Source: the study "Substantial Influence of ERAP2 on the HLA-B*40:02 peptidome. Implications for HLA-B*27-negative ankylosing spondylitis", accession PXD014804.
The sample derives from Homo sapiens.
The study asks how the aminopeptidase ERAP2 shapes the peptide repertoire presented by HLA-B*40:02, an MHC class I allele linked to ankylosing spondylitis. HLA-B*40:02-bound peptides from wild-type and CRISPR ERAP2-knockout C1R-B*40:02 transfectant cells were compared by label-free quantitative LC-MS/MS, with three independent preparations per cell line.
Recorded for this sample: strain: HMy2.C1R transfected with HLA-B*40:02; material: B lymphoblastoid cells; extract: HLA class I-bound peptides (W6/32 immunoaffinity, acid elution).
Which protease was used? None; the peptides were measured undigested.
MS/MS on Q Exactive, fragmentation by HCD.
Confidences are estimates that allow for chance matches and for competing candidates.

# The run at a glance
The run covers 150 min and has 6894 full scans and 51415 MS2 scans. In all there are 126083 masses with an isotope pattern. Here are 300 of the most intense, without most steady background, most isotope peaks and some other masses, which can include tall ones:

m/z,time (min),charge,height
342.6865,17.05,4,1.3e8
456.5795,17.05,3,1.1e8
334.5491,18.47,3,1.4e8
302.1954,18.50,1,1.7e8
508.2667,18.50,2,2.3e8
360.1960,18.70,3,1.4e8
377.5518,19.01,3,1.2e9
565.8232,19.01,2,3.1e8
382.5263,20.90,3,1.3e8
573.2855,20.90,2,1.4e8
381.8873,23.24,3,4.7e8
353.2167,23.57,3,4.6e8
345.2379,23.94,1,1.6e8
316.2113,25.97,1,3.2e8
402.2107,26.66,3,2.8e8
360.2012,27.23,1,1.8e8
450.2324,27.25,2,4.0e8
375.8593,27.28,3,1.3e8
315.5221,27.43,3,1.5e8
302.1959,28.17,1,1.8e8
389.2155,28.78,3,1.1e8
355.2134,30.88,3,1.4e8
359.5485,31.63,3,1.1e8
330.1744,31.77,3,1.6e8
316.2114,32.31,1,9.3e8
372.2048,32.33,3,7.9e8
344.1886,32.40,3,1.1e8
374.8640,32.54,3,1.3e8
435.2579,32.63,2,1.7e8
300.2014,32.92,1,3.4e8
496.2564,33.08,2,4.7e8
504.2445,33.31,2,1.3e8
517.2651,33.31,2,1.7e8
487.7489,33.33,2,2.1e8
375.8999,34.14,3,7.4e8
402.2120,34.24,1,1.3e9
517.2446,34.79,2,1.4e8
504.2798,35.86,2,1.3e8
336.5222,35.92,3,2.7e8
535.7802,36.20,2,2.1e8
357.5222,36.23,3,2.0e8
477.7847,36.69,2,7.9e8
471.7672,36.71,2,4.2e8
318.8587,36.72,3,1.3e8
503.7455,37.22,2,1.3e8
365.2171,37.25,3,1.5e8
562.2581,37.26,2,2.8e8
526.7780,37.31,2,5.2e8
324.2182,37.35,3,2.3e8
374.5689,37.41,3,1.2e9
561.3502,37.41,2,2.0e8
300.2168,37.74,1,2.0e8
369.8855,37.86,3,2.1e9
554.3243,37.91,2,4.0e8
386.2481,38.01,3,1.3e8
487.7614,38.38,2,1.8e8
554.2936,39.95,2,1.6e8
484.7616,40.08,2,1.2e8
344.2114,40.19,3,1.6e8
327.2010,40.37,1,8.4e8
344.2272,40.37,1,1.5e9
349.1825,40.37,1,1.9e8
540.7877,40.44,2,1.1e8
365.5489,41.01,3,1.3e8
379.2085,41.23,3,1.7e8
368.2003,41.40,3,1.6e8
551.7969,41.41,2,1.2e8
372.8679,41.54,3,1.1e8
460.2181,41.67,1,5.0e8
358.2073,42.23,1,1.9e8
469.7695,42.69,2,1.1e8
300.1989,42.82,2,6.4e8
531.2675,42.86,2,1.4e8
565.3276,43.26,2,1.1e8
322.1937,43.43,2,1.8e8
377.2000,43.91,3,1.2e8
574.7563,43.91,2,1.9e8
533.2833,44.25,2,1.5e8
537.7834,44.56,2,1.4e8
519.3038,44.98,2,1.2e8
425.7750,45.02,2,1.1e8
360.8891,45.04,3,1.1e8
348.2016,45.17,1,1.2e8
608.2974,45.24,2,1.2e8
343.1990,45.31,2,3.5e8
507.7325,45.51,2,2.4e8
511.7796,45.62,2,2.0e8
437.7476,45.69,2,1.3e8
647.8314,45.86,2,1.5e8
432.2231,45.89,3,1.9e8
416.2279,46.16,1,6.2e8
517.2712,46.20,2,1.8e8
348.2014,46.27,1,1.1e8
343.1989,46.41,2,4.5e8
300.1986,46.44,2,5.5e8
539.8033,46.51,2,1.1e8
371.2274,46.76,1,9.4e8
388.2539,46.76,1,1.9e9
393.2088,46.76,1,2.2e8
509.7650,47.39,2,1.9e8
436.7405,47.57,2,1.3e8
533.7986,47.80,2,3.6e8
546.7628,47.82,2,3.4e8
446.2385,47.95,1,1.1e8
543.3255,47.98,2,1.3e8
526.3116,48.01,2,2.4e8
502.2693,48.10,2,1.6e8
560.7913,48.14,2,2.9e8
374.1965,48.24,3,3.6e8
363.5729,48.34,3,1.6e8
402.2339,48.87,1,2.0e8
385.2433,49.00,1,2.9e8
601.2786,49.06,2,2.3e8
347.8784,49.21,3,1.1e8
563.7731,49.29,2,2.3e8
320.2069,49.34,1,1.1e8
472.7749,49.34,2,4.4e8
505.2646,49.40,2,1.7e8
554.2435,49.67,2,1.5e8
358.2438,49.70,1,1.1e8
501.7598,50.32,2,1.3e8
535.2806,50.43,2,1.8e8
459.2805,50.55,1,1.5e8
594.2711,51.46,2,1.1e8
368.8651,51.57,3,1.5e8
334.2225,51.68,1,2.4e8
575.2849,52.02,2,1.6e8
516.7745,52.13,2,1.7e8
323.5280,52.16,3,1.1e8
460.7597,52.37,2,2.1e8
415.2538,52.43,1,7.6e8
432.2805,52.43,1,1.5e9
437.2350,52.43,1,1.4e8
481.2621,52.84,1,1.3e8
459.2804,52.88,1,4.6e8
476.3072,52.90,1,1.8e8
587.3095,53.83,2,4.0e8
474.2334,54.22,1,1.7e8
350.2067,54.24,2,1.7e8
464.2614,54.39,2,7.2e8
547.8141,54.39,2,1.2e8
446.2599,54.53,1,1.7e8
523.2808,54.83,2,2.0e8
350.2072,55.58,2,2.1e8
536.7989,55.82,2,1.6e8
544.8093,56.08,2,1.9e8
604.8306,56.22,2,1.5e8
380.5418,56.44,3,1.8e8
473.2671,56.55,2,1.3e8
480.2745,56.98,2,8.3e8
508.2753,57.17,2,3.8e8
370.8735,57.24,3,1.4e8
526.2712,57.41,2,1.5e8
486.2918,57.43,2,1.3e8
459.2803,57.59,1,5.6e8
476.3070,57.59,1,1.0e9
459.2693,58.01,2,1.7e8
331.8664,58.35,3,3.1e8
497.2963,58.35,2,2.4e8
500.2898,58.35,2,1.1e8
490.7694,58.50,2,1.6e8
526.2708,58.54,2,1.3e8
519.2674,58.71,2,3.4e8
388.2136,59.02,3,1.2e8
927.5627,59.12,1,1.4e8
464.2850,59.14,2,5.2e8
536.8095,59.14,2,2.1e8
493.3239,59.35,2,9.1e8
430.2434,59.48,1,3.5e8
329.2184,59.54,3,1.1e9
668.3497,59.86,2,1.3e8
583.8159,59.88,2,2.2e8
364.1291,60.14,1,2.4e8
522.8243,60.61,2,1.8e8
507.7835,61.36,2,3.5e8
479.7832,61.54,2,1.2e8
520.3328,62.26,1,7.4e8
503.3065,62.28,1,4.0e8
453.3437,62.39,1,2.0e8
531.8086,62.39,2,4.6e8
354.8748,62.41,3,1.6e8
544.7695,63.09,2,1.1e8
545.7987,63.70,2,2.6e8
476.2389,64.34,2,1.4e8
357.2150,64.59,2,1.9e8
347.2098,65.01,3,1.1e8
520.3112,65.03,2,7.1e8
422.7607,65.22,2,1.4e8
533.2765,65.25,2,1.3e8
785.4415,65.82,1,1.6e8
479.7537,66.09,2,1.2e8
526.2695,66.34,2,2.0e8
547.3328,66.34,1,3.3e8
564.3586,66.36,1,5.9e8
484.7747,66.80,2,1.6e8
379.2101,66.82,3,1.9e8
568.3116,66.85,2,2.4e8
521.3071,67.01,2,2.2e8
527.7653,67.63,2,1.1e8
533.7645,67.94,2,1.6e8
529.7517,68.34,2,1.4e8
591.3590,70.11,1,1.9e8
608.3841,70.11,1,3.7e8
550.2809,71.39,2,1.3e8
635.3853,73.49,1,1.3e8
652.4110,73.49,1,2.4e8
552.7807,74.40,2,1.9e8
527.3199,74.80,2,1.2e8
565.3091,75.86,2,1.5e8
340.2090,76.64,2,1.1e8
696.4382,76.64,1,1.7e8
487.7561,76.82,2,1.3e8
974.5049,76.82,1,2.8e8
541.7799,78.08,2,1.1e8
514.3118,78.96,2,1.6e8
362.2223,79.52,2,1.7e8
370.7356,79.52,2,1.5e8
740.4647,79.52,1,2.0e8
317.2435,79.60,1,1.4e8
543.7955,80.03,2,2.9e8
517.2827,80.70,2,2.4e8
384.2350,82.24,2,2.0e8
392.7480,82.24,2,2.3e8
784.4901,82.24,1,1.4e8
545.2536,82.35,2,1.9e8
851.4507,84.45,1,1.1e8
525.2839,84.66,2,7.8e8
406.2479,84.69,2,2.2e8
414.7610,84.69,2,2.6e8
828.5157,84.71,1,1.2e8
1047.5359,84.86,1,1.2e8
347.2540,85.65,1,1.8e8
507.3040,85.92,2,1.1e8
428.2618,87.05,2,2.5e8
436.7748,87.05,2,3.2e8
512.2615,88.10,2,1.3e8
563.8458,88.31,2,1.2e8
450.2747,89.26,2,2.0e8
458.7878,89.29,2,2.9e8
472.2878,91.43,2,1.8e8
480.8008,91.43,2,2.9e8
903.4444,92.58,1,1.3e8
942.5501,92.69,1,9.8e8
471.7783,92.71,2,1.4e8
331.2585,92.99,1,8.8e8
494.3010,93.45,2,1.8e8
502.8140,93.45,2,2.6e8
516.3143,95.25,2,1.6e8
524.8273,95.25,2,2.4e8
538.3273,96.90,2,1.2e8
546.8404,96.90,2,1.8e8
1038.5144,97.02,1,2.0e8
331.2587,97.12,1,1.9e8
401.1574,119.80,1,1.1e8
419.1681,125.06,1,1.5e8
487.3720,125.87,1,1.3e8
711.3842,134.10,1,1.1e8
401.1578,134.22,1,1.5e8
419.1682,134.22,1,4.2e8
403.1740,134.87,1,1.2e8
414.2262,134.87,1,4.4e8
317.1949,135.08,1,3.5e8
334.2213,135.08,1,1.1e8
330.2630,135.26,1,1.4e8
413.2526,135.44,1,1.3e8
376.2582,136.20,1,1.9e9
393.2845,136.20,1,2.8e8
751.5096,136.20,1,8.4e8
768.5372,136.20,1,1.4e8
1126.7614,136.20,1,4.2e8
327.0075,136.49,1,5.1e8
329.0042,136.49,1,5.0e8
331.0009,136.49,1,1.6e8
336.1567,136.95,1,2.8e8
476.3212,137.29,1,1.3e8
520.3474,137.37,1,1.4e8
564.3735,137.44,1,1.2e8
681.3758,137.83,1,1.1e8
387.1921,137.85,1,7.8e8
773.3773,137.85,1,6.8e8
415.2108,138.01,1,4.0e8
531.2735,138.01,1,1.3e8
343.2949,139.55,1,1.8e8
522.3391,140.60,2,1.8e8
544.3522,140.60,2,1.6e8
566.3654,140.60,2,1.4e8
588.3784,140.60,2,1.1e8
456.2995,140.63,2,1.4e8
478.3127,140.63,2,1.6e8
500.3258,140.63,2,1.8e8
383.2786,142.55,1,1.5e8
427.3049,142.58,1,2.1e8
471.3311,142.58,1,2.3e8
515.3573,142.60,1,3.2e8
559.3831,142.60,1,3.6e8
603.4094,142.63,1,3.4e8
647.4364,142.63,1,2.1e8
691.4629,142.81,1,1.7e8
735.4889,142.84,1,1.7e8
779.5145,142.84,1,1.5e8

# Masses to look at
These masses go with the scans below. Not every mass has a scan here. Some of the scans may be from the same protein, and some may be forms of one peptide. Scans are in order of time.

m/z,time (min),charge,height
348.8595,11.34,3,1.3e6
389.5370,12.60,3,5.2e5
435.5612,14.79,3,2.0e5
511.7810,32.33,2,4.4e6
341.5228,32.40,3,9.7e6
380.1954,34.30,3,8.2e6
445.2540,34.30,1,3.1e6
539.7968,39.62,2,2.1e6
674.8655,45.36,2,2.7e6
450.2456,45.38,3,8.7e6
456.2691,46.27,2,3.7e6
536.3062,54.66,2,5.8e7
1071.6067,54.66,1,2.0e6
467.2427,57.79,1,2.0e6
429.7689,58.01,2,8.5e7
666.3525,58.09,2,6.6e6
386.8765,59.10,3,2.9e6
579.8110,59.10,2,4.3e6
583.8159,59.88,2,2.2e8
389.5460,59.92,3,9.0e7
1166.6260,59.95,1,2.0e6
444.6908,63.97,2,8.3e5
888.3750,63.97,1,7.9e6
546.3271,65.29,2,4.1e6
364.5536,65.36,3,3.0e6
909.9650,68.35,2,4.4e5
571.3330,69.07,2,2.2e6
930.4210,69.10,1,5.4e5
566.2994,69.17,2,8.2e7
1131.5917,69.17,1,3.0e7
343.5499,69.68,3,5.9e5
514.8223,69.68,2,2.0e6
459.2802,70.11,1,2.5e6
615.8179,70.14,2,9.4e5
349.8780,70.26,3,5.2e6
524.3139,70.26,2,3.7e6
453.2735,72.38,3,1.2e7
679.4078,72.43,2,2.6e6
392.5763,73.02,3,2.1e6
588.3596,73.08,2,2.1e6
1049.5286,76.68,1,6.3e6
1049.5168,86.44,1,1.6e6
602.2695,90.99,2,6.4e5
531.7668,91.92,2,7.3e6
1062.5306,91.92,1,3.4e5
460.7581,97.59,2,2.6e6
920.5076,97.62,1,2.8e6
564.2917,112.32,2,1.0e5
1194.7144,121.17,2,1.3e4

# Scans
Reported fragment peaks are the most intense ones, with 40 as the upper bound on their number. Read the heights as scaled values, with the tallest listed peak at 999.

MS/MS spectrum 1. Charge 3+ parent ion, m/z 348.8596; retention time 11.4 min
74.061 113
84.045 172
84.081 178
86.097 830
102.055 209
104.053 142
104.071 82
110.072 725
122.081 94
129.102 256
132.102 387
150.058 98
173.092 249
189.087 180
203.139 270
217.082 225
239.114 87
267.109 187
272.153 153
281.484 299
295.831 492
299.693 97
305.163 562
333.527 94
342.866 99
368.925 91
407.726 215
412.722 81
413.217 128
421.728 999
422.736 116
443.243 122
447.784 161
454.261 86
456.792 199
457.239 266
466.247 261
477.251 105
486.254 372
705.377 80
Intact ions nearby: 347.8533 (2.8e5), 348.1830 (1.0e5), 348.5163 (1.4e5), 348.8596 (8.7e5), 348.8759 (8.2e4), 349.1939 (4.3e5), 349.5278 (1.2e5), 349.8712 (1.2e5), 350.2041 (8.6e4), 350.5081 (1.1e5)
Candidate peptides:
1. HEKRGPHAL, probability 0.90
Peak assignments: 84.045 E-H2O immonium | 84.081 K-NH3 immonium | 86.097 L/I immonium | 102.055 E immonium | 110.072 H immonium | 132.102 y1 | 203.139 y2 | 239.114 a2 | 267.109 b2 | 412.722 b7-H2O++ | 413.217 b7-NH3++ | 421.728 b7++ | 454.261 y8++ | 457.239 b8++ | 705.377 b6

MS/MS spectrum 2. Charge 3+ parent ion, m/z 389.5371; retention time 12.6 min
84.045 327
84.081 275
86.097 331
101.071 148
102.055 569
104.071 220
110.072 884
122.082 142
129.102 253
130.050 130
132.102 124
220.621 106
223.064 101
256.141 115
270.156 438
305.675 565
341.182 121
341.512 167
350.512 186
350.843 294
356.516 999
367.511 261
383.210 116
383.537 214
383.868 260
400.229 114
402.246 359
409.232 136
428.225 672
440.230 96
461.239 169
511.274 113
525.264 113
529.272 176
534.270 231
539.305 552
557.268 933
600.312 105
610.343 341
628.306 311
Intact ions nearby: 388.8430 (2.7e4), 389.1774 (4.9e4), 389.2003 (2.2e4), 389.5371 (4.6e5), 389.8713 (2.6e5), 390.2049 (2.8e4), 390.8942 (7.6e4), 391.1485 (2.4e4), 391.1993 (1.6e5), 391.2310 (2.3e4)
Candidate peptides:
1. REAAEAHRQV, probability 0.90
Peak assignments: 84.045 E-H2O immonium | 101.071 Q immonium | 102.055 E immonium | 110.072 H immonium | 270.156 y4++ | 305.675 y5++ | 383.537 p-H2O+++ | 383.868 p-NH3+++ | 400.229 a4 | 402.246 y3 | 428.225 b4 | 461.239 b8++ | 525.264 b9++ | 529.272 a5 | 539.305 y4 | 557.268 b5 | 600.312 a6 | 610.343 y5 | 628.306 b6

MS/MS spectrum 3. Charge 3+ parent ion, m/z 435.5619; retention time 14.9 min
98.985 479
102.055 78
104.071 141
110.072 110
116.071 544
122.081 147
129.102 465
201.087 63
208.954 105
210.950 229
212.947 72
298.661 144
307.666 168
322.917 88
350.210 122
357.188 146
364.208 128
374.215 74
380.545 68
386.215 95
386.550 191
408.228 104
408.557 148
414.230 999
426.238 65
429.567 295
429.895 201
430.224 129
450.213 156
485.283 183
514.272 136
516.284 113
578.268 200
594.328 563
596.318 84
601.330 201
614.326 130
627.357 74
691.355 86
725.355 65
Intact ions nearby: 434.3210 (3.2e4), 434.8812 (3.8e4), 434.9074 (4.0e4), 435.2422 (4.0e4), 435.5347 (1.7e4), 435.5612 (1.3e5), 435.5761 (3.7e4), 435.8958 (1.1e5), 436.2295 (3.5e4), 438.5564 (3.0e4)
Candidate peptides:
1. REAKELQQRM[+15.9949], probability 0.99
Peak assignments: 102.055 E immonium | 298.661 b5-H2O++ | 307.666 b5++ | 357.188 b3 | 364.208 b6++ | 386.215 y3-CH4SO | 414.230 p-CH4SO+++ | 450.213 y3 | 485.283 b4 | 514.272 y4-CH4SO | 578.268 y4 | 596.318 b5-H2O | 614.326 b5 | 627.357 y5-CH4SO | 691.355 y5

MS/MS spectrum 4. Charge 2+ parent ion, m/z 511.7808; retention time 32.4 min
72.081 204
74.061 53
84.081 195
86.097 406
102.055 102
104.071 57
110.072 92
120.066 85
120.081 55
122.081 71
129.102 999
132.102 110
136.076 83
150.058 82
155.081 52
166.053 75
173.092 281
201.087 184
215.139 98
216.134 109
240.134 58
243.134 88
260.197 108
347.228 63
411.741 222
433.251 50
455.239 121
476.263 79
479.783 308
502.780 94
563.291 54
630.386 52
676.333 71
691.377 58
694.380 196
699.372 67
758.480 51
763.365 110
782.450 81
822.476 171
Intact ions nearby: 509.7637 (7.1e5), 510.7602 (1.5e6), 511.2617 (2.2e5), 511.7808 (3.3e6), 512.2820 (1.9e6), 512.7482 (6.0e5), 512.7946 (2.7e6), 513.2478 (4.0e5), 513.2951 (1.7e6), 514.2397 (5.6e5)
Candidate peptides:
1. AEKSM[+15.9949]LSKL, probability 0.99
Peak assignments: 84.081 K-NH3 immonium | 86.097 L/I immonium | 102.055 E immonium | 132.102 y1 | 173.092 a2 | 201.087 b2 | 260.197 y2 | 347.228 y3 | 411.741 y7++ | 476.263 y8++ | 479.783 p-CH4SO++ | 502.780 p-H2O++ | 630.386 y6-CH4SO | 676.333 b6 | 694.380 y6 | 758.480 y7-CH4SO | 763.365 b7 | 822.476 y7

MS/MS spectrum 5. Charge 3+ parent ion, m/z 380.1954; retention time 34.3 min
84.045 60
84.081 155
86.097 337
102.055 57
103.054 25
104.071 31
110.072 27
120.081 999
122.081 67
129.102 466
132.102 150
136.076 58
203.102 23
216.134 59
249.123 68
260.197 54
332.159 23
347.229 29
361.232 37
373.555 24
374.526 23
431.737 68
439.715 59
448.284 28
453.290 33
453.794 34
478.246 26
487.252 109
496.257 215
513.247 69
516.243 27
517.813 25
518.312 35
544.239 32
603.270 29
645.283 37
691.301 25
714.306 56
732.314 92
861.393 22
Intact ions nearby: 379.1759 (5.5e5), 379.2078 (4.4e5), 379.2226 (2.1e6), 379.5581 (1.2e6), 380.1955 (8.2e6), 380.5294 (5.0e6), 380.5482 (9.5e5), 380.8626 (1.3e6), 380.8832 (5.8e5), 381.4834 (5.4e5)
Candidate peptides:
1. FEREETSKL, probability 0.99
Peak assignments: 84.045 E-H2O immonium | 84.081 K-NH3 immonium | 86.097 L/I immonium | 102.055 E immonium | 120.081 F immonium | 132.102 y1 | 216.134 int. SK | 249.123 a2 | 260.197 y2 | 347.229 y3 | 431.737 y7++ | 487.252 y8-H2O++ | 496.257 y8++ | 516.243 int. REET | 544.239 int. EREE | 691.301 b5

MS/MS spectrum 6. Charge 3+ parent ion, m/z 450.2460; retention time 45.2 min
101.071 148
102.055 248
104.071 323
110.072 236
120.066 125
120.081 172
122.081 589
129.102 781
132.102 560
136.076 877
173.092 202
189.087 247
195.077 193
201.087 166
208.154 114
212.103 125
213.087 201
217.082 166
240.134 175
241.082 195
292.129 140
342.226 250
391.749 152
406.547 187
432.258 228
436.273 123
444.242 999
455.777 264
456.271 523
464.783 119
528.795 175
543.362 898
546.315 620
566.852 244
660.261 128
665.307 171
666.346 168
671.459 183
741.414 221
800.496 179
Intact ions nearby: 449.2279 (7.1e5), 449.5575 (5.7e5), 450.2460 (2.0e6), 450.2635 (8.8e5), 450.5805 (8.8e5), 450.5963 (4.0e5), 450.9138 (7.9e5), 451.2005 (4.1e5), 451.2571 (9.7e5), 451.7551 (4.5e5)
Candidate peptides:
1. QEYQEKGVRVL, probability 0.99
Peak assignments: 101.071 a1 | 102.055 E immonium | 132.102 y1 | 136.076 Y immonium | 241.082 b2-NH3 | 292.129 int. YQ | 391.749 y7-H2O++ | 444.242 p-H2O+++ | 455.777 y8-H2O++ | 456.271 y8-NH3++ | 464.783 y8++ | 543.362 y5 | 546.315 y9++ | 660.261 b5-H2O | 671.459 y6 | 800.496 y7

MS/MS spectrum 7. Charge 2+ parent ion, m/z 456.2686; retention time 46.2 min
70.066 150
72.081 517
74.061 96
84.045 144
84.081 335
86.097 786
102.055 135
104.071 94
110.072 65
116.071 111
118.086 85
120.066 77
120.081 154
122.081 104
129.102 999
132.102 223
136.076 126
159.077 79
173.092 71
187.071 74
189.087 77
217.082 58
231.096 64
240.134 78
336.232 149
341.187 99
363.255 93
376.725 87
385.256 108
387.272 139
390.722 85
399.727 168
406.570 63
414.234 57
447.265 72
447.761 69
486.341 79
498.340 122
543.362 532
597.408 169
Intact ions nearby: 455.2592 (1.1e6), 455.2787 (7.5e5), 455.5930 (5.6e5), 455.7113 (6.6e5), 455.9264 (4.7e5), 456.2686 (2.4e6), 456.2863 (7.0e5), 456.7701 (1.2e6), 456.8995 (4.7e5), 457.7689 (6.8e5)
Candidate peptides:
1. [-17.0265]-QEKGVRVL, probability 0.99
Peak assignments: 72.081 V immonium | 84.045 a1 | 84.081 K-NH3 immonium | 86.097 L/I immonium | 102.055 E immonium | 132.102 y1 | 336.232 y6++ | 341.187 b6++ | 387.272 y3 | 390.722 b7++ | 414.234 int. EKGV | 447.265 p-H2O++ | 447.761 p-NH3++ | 486.341 y4 | 543.362 y5

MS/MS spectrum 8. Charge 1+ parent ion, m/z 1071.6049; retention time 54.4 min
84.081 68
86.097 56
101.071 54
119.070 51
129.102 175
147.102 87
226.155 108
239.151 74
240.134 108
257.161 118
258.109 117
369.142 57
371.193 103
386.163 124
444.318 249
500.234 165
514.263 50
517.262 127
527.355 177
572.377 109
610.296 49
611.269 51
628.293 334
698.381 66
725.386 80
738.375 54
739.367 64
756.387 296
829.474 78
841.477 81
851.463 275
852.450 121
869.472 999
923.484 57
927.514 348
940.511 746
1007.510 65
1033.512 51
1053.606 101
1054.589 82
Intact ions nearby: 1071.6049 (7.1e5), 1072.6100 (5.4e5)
Candidate peptides:
1. IEQEQKLAL, probability 0.99
Peak assignments: 84.081 K-NH3 immonium | 86.097 L/I immonium | 101.071 Q immonium | 257.161 int. QK | 258.109 int. EQ | 371.193 b3 | 444.318 y4 | 500.234 b4 | 514.263 int. QEQK | 572.377 y5 | 611.269 b5-NH3 | 628.293 b5 | 738.375 b6-H2O | 739.367 b6-NH3 | 756.387 b6 | 829.474 y7 | 841.477 a7 | 851.463 b7-H2O | 852.450 b7-NH3 | 869.472 b7 | 923.484 b8-NH3 | 940.511 b8

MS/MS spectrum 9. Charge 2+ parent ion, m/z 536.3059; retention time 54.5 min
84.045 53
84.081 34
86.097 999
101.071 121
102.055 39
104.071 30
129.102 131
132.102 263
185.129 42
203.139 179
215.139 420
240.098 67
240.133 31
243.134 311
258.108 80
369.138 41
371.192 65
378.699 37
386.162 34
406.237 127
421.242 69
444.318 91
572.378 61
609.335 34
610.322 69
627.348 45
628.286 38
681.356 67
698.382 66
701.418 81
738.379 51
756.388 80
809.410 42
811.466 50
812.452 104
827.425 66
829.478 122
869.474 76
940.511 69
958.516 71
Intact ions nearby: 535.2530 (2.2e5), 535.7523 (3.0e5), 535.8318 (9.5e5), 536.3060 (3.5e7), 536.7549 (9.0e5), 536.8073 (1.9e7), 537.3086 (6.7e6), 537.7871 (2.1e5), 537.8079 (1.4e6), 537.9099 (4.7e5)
The same neutral mass as scan 8, at another charge and at about the same time. Shared peaks include that scan's b3, b6, b7, b8, y4, y5 and y7.
Candidate peptides:
1. IEQEQKLAL, probability 0.99
Peak assignments: 84.045 E-H2O immonium | 84.081 K-NH3 immonium | 86.097 L/I immonium | 101.071 Q immonium | 102.055 E immonium | 132.102 y1 | 185.129 y2-H2O | 203.139 y2 | 215.139 a2 | 240.098 int. EQ-H2O | 243.134 b2 | 258.108 int. EQ | 371.192 b3 | 378.699 b6++ | 406.237 y7-H2O++ | 444.318 y4 | 572.378 y5 | 701.418 y6 | 738.379 b6-H2O | 756.388 b6 | 811.466 y7-H2O | 812.452 y7-NH3 | 829.478 y7 | 869.474 b7 | 940.511 b8 | 958.516 y8

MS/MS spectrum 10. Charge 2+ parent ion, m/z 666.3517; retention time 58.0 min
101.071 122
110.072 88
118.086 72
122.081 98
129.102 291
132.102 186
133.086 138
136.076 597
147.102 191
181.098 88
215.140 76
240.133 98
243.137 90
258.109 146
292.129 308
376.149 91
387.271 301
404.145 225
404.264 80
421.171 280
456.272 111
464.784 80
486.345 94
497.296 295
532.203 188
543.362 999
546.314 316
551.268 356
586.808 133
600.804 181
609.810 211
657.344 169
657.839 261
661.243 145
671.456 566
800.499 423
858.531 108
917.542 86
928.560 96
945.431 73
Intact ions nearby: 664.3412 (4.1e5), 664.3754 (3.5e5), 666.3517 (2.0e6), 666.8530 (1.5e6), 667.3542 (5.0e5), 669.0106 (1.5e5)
Compared with scan 6, the neutral mass is about 17.03 Da lighter. Shared peaks include scan 6's y1, y5, y6, y7, y8++ and y9++.
Candidate peptides:
1. [-17.0265]-QEYQEKGVRVL, probability 0.99
Peak assignments: 101.071 Q immonium | 132.102 y1 | 136.076 Y immonium | 258.109 int. QE | 292.129 int. YQ | 376.149 a3 | 387.271 y3 | 404.145 b3 | 421.171 int. EYQ | 456.272 y8-NH3++ | 464.784 y8++ | 532.203 b4 | 543.362 y5 | 546.314 y9++ | 551.268 b9++ | 600.804 b10++ | 657.344 p-H2O++ | 657.839 p-NH3++ | 661.243 b5 | 671.456 y6 | 800.499 y7 | 928.560 y8 | 945.431 b8

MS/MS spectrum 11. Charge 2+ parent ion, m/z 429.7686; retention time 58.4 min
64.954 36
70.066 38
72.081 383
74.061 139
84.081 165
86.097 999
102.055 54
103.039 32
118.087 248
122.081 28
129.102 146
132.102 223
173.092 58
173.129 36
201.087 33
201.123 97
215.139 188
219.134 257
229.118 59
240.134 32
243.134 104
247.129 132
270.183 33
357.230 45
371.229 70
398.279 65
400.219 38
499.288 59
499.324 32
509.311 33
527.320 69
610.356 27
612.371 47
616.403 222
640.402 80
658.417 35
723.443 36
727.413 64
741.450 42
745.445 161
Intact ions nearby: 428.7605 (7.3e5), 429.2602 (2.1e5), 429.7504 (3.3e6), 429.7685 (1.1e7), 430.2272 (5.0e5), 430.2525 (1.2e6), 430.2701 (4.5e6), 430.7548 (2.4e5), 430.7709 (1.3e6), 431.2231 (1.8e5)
Candidate peptides:
1. LEKLGVTV, probability 0.99
Peak assignments: 72.081 V immonium | 74.061 T immonium | 84.081 K-NH3 immonium | 86.097 L/I immonium | 102.055 E immonium | 118.087 y1 | 201.123 y2-H2O | 215.139 a2 | 219.134 y2 | 243.134 b2 | 270.183 int. LGV | 371.229 b3 | 398.279 int. KLGV | 616.403 y6 | 640.402 b6 | 723.443 b7-H2O | 741.450 b7 | 745.445 y7

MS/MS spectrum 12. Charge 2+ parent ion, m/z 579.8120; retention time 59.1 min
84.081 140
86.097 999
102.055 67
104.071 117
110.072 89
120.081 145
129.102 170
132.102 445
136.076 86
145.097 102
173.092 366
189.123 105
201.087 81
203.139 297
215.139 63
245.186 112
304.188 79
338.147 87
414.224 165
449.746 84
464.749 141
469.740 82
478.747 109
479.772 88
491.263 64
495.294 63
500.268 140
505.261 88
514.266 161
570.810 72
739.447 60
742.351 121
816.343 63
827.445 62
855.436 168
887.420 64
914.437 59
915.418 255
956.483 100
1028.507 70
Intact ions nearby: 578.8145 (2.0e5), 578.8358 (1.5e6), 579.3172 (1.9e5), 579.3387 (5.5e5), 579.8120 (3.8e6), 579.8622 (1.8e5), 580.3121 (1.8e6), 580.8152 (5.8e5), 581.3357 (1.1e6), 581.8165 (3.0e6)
Candidate peptides:
1. AEHKEFITAL, probability 0.99
Peak assignments: 84.081 K-NH3 immonium | 86.097 L/I immonium | 102.055 E immonium | 110.072 H immonium | 120.081 F immonium | 132.102 y1 | 173.092 a2 | 201.087 b2 | 203.139 y2 | 215.139 int. IT | 304.188 y3 | 338.147 b3 | 469.740 b8-H2O++ | 478.747 b8++ | 479.772 y8++ | 505.261 b9-H2O++ | 514.266 b9++ | 570.810 p-H2O++ | 742.351 b6 | 827.445 a7 | 855.436 b7 | 956.483 b8

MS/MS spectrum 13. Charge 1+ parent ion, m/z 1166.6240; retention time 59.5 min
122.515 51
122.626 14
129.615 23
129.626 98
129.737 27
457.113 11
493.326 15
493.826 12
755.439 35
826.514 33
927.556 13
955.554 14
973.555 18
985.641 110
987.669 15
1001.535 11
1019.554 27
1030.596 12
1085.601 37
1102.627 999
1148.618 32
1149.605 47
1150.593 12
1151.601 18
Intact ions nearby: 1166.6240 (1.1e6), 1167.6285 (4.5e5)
Candidate peptides:
1. REKIVEVM[+15.9949]F, probability 0.90
Peak assignments: 755.439 b6 | 973.555 a8 | 1001.535 b8 | 1102.627 p-CH4SO | 1148.618 p-H2O | 1149.605 p-NH3

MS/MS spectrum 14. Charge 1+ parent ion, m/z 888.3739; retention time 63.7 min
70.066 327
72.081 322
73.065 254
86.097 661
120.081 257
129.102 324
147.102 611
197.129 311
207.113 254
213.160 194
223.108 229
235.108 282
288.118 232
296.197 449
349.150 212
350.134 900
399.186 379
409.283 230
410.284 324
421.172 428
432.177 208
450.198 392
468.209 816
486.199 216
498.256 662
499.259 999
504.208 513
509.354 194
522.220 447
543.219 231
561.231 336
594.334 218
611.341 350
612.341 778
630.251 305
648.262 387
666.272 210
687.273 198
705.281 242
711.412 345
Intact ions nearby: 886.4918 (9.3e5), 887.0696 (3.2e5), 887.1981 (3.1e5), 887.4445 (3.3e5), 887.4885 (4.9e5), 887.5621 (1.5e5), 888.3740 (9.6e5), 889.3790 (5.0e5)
Candidate peptides:
1. SFDATGSGF, probability 0.99
Peak assignments: 120.081 F immonium | 207.113 a2 | 223.108 y2 | 235.108 b2 | 288.118 int. DAT | 349.150 y4-H2O | 350.134 b3 | 421.172 b4 | 450.198 y5-H2O | 468.209 y5 | 504.208 b5-H2O | 522.220 b5 | 561.231 b6-H2O | 648.262 b7-H2O | 666.272 b7 | 705.281 b8-H2O

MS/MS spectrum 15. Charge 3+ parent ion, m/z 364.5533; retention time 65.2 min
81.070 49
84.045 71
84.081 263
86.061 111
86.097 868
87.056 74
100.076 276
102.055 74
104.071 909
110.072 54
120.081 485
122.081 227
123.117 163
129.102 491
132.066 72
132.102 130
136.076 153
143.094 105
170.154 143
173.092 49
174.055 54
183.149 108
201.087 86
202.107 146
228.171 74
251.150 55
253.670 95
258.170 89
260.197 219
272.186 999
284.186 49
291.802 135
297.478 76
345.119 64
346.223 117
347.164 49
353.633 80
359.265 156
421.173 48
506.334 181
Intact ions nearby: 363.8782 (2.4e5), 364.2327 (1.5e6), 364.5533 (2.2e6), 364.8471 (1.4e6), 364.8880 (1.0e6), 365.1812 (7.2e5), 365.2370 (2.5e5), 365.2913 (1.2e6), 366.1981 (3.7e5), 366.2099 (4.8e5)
Candidate peptides:
1. NEKTLFVKL, probability 0.99
Peak assignments: 84.045 E-H2O immonium | 84.081 K-NH3 immonium | 86.097 L/I immonium | 87.056 a1 | 102.055 E immonium | 120.081 F immonium | 132.102 y1 | 253.670 y4++ | 260.197 y2 | 359.265 y3 | 506.334 y4

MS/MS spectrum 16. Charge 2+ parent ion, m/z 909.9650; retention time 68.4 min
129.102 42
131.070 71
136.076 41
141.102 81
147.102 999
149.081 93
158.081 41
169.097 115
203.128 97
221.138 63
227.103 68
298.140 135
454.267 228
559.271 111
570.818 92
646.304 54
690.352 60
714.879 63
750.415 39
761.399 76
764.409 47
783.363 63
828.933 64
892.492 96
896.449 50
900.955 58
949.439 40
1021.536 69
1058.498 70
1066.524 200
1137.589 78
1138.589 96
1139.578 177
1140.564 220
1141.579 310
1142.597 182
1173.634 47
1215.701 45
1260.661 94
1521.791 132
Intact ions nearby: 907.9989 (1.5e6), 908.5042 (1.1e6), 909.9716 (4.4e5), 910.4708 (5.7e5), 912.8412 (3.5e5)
Candidate peptides:
1. APEPSTVQILHSPAVEGS, probability 0.99
Peak assignments: 141.102 a2 | 169.097 b2 | 298.140 b3 | 559.271 y6 | 646.304 y7 | 714.879 b14++ | 761.399 y15++ | 764.409 b15++ | 783.363 y8 | 828.933 b16++ | 896.449 y9 | 900.955 p-H2O++ | 1137.589 y11 | 1138.589 y11 13C | 1173.634 b11 | 1260.661 b12 | 1521.791 y15

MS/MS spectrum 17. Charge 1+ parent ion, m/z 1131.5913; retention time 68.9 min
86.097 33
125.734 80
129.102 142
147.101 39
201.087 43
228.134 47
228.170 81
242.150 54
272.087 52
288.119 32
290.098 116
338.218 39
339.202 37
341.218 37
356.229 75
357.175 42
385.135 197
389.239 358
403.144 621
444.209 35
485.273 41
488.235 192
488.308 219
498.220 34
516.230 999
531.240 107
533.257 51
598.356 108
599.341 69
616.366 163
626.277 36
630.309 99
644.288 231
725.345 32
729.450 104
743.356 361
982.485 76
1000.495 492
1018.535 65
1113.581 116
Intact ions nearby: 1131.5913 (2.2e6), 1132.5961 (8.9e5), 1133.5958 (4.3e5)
Candidate peptides:
1. [+42.0106]-ASSDIQVKEL, probability 0.99
Peak assignments: 86.097 L/I immonium | 201.087 b2 | 228.134 int. QV | 228.170 int. VK | 242.150 int. IQ | 272.087 int. SSD-H2O | 288.119 b3 | 290.098 int. SSD | 341.218 int. IQV | 356.229 int. QVK | 357.175 int. DIQ | 389.239 y3 | 403.144 b4 | 444.209 int. SDIQ | 485.273 int. QVKE | 488.235 a5 | 488.308 y4 | 498.220 b5-H2O | 516.230 b5 | 598.356 y5-H2O | 599.341 y5-NH3 | 616.366 y5 | 626.277 b6-H2O | 644.288 b6 | 725.345 b7-H2O | 729.450 y6 | 743.356 b7 | 982.485 b9-H2O | 1000.495 b9 | 1018.535 y9 | 1113.581 p-H2O

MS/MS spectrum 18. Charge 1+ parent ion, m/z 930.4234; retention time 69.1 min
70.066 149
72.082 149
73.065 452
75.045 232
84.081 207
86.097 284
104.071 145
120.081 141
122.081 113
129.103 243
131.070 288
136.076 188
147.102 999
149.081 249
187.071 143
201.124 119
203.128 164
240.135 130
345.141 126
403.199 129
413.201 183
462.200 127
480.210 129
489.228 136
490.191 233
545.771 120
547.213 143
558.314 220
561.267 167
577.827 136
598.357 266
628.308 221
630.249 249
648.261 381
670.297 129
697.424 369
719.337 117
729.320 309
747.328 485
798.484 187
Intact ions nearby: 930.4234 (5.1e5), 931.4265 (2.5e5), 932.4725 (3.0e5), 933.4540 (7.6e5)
Candidate peptides:
1. GEGTYGTVF, probability 0.90
Peak assignments: 72.082 V immonium | 120.081 F immonium | 136.076 Y immonium | 187.071 b2 | 345.141 b4 | 490.191 b5-H2O | 547.213 b6-H2O | 648.261 b7-H2O | 747.328 b8-H2O

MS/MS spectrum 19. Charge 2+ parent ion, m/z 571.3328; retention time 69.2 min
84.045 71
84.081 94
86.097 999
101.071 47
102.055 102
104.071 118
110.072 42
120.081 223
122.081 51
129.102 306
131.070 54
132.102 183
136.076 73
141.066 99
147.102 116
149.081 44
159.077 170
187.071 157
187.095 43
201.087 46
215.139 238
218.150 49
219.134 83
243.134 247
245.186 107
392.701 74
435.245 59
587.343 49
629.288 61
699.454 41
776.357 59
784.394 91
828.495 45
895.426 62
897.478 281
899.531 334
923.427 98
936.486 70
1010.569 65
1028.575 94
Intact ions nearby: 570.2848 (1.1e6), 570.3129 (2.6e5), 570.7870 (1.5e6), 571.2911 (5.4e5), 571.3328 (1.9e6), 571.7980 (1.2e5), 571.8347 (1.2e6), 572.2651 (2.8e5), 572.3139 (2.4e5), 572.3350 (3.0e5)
Candidate peptides:
1. IEAENRALIL, probability 0.99
Peak assignments: 84.045 E-H2O immonium | 86.097 L/I immonium | 102.055 E immonium | 132.102 y1 | 201.087 int. EA | 215.139 a2 | 243.134 b2 | 245.186 y2 | 392.701 b7++ | 699.454 y6 | 784.394 b7 | 828.495 y7 | 897.478 b8 | 899.531 y8 | 1010.569 b9 | 1028.575 y9

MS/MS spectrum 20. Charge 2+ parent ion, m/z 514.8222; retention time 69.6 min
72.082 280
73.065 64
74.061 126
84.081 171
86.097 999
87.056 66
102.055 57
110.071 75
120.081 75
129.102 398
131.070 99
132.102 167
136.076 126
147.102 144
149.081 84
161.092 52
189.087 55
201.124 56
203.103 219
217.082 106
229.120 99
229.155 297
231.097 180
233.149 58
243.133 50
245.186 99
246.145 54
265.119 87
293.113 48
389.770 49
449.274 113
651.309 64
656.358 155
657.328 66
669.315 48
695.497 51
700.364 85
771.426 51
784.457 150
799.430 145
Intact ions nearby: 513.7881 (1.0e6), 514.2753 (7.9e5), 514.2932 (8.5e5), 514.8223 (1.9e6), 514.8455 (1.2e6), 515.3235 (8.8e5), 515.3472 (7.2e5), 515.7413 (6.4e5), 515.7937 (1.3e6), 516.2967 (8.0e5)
Candidate peptides:
1. KEGDIIKIL, probability 0.90
Peak assignments: 84.081 K-NH3 immonium | 86.097 L/I immonium | 102.055 E immonium | 132.102 y1 | 245.186 y2 | 449.274 b8++ | 656.358 b6 | 784.457 b7

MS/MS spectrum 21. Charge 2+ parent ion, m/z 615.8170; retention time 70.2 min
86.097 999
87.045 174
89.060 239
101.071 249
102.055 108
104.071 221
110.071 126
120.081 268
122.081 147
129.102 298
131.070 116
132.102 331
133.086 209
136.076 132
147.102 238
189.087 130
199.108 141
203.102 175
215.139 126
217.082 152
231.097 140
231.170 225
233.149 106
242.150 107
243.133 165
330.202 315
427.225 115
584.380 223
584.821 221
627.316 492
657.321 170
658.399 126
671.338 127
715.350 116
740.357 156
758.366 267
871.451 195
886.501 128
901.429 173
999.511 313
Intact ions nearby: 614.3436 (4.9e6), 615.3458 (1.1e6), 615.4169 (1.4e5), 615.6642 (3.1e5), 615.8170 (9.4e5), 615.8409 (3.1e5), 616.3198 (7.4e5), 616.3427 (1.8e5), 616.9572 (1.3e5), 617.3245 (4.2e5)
Candidate peptides:
1. TEPHHIWPTL, probability 0.90
Peak assignments: 86.097 L/I immonium | 102.055 E immonium | 110.071 H immonium | 132.102 y1 | 203.102 a2 | 215.139 y2-H2O | 231.097 b2 | 233.149 y2 | 330.202 y3 | 671.338 int. PHHIW | 715.350 b6 | 901.429 b7

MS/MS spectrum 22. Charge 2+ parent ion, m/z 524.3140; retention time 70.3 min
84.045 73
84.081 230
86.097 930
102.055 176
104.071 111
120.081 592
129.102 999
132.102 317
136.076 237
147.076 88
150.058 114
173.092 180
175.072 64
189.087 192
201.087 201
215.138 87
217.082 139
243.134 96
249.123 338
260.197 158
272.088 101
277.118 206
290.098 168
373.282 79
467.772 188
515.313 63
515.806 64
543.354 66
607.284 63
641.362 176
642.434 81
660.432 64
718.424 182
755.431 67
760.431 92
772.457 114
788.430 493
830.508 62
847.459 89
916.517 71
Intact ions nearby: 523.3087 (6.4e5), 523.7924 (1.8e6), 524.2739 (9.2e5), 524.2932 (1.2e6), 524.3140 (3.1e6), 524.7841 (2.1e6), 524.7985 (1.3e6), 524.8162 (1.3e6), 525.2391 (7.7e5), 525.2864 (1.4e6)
Candidate peptides:
1. LERELFKL, probability 0.99
Peak assignments: 84.045 E-H2O immonium | 84.081 K-NH3 immonium | 86.097 L/I immonium | 102.055 E immonium | 120.081 F immonium | 132.102 y1 | 215.138 a2 | 243.134 b2 | 260.197 y2 | 467.772 y7++ | 515.313 p-H2O++ | 515.806 p-NH3++ | 641.362 b5 | 760.431 a6 | 788.430 b6 | 916.517 b7

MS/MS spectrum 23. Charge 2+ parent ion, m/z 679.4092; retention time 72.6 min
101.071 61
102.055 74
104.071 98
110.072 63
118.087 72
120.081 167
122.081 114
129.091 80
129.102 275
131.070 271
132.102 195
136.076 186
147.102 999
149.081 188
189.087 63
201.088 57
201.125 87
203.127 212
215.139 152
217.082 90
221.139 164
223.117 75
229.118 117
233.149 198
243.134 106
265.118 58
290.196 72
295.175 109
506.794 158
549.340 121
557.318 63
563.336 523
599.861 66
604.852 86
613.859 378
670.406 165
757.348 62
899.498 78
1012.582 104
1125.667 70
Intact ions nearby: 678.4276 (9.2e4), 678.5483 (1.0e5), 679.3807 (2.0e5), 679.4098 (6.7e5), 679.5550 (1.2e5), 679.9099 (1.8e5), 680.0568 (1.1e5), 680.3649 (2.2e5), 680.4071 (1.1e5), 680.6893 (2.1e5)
Candidate peptides:
1. KERDLKEILTL, probability 0.90
Peak assignments: 102.055 E immonium | 132.102 y1 | 215.139 y2-H2O | 233.149 y2 | 506.794 b8++ | 563.336 b9++ | 604.852 b10-H2O++ | 613.859 b10++ | 670.406 p-H2O++ | 899.498 b7 | 1012.582 b8 | 1125.667 b9

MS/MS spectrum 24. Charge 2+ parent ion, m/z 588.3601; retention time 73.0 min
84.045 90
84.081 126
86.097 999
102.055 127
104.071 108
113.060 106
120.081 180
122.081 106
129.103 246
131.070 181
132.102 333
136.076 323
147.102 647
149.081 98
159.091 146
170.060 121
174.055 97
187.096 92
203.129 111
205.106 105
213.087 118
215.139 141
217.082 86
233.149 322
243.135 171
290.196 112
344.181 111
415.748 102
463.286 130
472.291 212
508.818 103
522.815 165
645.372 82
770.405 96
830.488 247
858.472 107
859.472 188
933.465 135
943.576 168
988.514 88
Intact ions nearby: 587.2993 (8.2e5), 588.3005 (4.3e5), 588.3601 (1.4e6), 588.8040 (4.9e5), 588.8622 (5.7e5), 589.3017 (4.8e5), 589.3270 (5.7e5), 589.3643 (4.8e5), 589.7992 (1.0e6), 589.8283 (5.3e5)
Candidate peptides:
1. FERVLGKITL, probability 0.90
Peak assignments: 84.045 E-H2O immonium | 84.081 K-NH3 immonium | 86.097 L/I immonium | 102.055 E immonium | 120.081 F immonium | 132.102 y1 | 215.139 y2-H2O | 233.149 y2 | 415.748 b7++ | 463.286 b8-H2O++ | 472.291 b8++ | 522.815 b9++ | 645.372 b5 | 830.488 b7 | 943.576 b8

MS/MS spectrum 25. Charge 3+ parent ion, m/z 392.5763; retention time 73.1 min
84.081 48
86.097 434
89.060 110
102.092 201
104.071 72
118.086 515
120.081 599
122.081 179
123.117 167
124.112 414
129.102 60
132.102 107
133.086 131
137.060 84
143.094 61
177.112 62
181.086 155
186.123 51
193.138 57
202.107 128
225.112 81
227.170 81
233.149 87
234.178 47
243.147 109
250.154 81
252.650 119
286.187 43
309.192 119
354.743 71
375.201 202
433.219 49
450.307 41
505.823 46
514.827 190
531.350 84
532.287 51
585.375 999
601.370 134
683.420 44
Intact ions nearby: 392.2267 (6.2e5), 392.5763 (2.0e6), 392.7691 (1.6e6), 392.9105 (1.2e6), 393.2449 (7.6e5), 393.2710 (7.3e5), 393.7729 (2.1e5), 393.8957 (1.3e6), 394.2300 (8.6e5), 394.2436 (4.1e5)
Candidate peptides:
1. FERVLGKITL, probability 0.99
Peak assignments: 84.081 K-NH3 immonium | 86.097 L/I immonium | 120.081 F immonium | 132.102 y1 | 233.149 y2 | 433.219 b3 | 450.307 y8++ | 505.823 y9-H2O++ | 514.827 y9++ | 531.350 y5 | 532.287 b4

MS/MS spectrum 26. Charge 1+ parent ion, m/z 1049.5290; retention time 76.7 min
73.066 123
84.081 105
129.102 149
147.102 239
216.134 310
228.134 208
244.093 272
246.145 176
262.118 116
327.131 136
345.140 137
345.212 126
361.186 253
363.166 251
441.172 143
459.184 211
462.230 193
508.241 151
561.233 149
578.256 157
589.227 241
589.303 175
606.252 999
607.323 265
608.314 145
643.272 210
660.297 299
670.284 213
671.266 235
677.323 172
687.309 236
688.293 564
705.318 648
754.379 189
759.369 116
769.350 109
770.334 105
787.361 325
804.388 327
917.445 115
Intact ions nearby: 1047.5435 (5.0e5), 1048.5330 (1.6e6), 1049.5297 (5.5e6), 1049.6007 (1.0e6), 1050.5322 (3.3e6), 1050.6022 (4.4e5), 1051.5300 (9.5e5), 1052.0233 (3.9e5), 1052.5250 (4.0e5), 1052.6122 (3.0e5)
Candidate peptides:
1. NETNFVVQV, probability 0.99
Peak assignments: 228.134 y2-H2O | 244.093 b2 | 246.145 y2 | 262.118 int. NF | 345.140 b3 | 345.212 y3 | 361.186 int. NFV | 363.166 int. TNF | 441.172 b4-H2O | 459.184 b4 | 578.256 a5 | 589.227 b5-NH3 | 606.252 b5 | 677.323 a6 | 687.309 b6-H2O | 688.293 b6-NH3 | 705.318 b6 | 787.361 b7-NH3 | 804.388 b7

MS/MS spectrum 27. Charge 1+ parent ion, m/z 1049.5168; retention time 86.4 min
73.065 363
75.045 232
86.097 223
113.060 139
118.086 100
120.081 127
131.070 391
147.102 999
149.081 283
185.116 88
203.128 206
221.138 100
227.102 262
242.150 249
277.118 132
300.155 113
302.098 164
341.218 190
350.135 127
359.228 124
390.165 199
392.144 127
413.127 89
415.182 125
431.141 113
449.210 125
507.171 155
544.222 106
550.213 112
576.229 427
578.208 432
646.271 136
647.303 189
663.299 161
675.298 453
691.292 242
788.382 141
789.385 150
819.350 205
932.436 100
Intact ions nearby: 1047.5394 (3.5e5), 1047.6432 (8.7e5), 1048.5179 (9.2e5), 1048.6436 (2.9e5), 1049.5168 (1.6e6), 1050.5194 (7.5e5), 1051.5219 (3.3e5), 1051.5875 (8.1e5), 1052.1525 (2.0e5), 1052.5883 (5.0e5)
Candidate peptides:
1. FEDDAIQLV, probability 0.99
Peak assignments: 86.097 L/I immonium | 118.086 y1 | 120.081 F immonium | 277.118 b2 | 300.155 int. DAI | 302.098 int. DDA | 341.218 y3-H2O | 359.228 y3 | 392.144 b3 | 415.182 int. DDAI | 431.141 int. EDDA | 507.171 b4 | 550.213 a5 | 578.208 b5 | 663.299 a6 | 691.292 b6 | 819.350 b7 | 932.436 b8

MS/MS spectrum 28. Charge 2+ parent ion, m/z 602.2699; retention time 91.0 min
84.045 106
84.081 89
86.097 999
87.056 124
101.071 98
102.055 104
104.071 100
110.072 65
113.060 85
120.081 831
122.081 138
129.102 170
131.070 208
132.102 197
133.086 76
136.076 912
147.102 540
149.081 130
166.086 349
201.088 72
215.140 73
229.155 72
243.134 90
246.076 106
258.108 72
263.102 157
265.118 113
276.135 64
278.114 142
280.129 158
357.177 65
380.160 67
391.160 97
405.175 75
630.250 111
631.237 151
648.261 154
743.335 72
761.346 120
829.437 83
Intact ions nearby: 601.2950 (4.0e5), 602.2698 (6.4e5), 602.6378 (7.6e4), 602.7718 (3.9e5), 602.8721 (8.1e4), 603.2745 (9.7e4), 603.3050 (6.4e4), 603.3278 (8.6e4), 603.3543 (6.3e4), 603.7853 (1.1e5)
Candidate peptides:
1. QEFQDIYNF, probability 0.99
Peak assignments: 84.045 E-H2O immonium | 86.097 L/I immonium | 87.056 N immonium | 101.071 a1 | 102.055 E immonium | 120.081 F immonium | 136.076 Y immonium | 166.086 y1 | 258.108 b2 | 263.102 y2-NH3 | 276.135 int. FQ | 278.114 int. YN | 280.129 y2 | 357.177 int. QDI | 391.160 int. FQD | 405.175 b3 | 630.250 b5-H2O | 631.237 b5-NH3 | 648.261 b5 | 743.335 b6-H2O | 761.346 b6

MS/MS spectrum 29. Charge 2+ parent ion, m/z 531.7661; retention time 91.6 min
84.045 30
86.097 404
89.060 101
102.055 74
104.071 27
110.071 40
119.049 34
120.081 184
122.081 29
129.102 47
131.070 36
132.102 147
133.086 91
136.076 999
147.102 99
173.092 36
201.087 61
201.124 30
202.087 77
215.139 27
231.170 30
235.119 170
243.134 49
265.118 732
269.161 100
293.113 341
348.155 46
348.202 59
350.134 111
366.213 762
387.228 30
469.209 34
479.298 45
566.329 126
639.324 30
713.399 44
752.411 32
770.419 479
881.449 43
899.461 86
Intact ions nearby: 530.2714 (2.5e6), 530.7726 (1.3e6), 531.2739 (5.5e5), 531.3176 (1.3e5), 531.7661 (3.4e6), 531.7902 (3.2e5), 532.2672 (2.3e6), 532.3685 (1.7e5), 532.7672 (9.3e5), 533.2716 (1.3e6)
Candidate peptides:
1. YEGFSLPHL, probability 0.99
Peak assignments: 84.045 E-H2O immonium | 86.097 L/I immonium | 102.055 E immonium | 110.071 H immonium | 120.081 F immonium | 132.102 y1 | 136.076 Y immonium | 201.124 int. SL | 235.119 int. PH | 265.118 a2 | 269.161 y2 | 293.113 b2 | 348.202 y3-H2O | 350.134 b3 | 366.213 y3 | 479.298 y4 | 566.329 y5 | 713.399 y6 | 752.411 y7-H2O | 770.419 y7 | 881.449 y8-H2O | 899.461 y8

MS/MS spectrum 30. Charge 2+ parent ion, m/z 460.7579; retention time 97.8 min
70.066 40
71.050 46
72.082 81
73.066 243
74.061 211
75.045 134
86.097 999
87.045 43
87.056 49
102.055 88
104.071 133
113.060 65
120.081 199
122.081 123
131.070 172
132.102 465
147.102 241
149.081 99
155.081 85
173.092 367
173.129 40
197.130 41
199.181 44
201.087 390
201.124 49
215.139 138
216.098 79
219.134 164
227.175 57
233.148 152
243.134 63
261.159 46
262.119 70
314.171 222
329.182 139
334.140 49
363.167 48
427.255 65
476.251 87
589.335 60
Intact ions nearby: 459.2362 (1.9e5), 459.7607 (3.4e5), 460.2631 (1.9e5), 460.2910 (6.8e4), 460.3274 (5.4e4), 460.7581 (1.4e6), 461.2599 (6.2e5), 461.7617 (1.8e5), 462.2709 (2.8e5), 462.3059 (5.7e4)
Candidate peptides:
1. AELLFNTI, probability 0.99
Peak assignments: 74.061 T immonium | 86.097 L/I immonium | 87.056 N immonium | 102.055 E immonium | 120.081 F immonium | 132.102 y1 | 173.092 a2 | 199.181 int. LL-CO | 201.087 b2 | 215.139 y2-H2O | 216.098 int. NT | 227.175 int. LL | 233.148 y2 | 243.134 int. EL | 261.159 int. LF | 262.119 int. FN | 314.171 b3 | 329.182 y3-H2O | 363.167 int. FNT | 427.255 b4 | 476.251 y4-H2O | 589.335 y5-H2O

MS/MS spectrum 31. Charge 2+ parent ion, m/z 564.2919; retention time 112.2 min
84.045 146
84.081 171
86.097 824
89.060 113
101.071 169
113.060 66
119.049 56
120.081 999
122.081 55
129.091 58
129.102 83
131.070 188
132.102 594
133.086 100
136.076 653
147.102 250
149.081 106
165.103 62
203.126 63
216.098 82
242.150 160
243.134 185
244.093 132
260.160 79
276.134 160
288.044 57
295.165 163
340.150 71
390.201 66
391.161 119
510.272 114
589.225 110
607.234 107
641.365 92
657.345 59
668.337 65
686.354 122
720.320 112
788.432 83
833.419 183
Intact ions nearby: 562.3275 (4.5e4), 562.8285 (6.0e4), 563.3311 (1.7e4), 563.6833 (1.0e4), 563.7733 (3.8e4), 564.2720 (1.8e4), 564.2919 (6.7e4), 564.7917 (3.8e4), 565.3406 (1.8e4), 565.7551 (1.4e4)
Candidate peptides:
1. [-17.0265]-QEVFKAFYL, probability 0.99
Peak assignments: 84.045 a1 | 84.081 K-NH3 immonium | 86.097 L/I immonium | 101.071 Q immonium | 120.081 F immonium | 132.102 y1 | 136.076 Y immonium | 295.165 y2 | 340.150 b3 | 510.272 int. KAFY | 641.365 y5 | 668.337 b6-H2O | 686.354 b6 | 788.432 y6 | 833.419 b7

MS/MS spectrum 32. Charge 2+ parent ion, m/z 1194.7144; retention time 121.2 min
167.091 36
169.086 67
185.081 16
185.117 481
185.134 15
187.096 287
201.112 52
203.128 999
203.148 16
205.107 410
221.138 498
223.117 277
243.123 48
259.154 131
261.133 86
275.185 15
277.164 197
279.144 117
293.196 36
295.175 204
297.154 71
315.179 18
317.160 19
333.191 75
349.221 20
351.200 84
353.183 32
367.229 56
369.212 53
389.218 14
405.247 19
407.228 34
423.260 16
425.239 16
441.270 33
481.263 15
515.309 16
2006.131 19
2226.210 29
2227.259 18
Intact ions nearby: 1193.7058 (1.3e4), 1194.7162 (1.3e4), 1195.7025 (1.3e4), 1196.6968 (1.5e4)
Candidate peptides: unknown

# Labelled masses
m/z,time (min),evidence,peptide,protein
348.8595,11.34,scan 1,HEKRGPHAL,HIVEP2
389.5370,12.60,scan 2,REAAEAHRQV,METAP2
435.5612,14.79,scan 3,REAKELQQRM[+15.9949],PLEC
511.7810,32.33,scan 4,AEKSM[+15.9949]LSKL,CUL4A (or a close relative)
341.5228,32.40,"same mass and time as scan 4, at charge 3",AEKSM[+15.9949]LSKL,CUL4A (or a close relative)
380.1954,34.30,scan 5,FEREETSKL,HIVEP2
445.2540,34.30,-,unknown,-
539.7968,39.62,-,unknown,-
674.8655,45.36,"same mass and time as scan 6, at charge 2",QEYQEKGVRVL,ACTR2
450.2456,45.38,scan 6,QEYQEKGVRVL,ACTR2
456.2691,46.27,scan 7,[-17.0265]-QEKGVRVL,ACTR2
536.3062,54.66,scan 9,IEQEQKLAL,ACTR2
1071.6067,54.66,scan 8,IEQEQKLAL,ACTR2
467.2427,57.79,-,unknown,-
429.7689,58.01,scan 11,LEKLGVTV,ACTR2
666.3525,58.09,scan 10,[-17.0265]-QEYQEKGVRVL,ACTR2
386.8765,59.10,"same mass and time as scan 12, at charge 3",AEHKEFITAL,RRP12
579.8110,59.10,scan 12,AEHKEFITAL,RRP12
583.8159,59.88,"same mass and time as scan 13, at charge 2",REKIVEVM[+15.9949]F,ACTR2
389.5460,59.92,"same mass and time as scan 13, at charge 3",REKIVEVM[+15.9949]F,ACTR2
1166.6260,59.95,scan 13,REKIVEVM[+15.9949]F,ACTR2
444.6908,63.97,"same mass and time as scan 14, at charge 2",SFDATGSGF,PLEC
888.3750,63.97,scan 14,SFDATGSGF,PLEC
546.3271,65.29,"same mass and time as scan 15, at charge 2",NEKTLFVKL,ORC1
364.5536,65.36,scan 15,NEKTLFVKL,ORC1
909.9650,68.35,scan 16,APEPSTVQILHSPAVEGS,CD22
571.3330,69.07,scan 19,IEAENRALIL,PLEC
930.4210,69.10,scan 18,GEGTYGTVF,CDK5
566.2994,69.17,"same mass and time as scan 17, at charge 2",[+42.0106]-ASSDIQVKEL,STMN1
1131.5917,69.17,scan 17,[+42.0106]-ASSDIQVKEL,STMN1
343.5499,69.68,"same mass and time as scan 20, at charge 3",KEGDIIKIL,VAV1
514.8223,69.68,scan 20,KEGDIIKIL,VAV1
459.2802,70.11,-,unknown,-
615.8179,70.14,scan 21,TEPHHIWPTL,-
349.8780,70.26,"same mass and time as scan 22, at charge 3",LERELFKL,ATP5PF
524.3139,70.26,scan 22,LERELFKL,ATP5PF
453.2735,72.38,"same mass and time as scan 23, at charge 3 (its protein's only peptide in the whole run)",KERDLKEILTL,APPL1 (rests on one peptide)
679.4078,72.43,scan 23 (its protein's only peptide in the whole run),KERDLKEILTL,APPL1 (rests on one peptide)
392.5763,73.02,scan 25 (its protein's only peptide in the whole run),FERVLGKITL,ACOT13 (rests on one peptide)
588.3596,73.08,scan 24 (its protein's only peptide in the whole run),FERVLGKITL,ACOT13 (rests on one peptide)
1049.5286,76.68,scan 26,NETNFVVQV,CLPTM1
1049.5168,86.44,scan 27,FEDDAIQLV,ORC1
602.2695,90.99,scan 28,QEFQDIYNF,ORC1
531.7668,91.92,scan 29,YEGFSLPHL,ACTR2
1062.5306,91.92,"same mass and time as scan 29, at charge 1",YEGFSLPHL,ACTR2
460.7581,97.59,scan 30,AELLFNTI,ACTR2
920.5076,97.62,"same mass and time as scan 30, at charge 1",AELLFNTI,ACTR2
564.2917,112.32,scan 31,[-17.0265]-QEVFKAFYL,CUL4A
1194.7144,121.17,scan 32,unknown,-

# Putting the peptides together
- Scans 1 and 5: 2 peptides of Transcription factor HIVEP2 (HIVEP2, P31629). These scans cover residues 983-991 and 2282-2290 of its 2446 residues.
- Scans 3, 14 and 19: 3 peptides of Plectin (PLEC, Q15149). These scans cover residues 1525-1534, 2384-2393 and 4642-4650 of its 4684 residues.
- Scans 4 and 31: 2 peptides of Cullin-4A (CUL4A, Q13619). These scans cover residues 471-479 and 551-559 of its 759 residues. 1 of the peptides could also come from a close relative.
- Scans 6, 7, 8, 9, 10, 11, 13, 29 and 30: 7 peptides of Actin-related protein 2 (ACTR2, P61160). These scans cover residues 120-128, 170-178, 227-235, 279-286 and 376-393 of its 394 residues.
- Scans 15, 27 and 28: 3 peptides of Origin recognition complex subunit 1 (ORC1, Q13415). These scans cover residues 150-158, 509-517 and 700-708 of its 861 residues.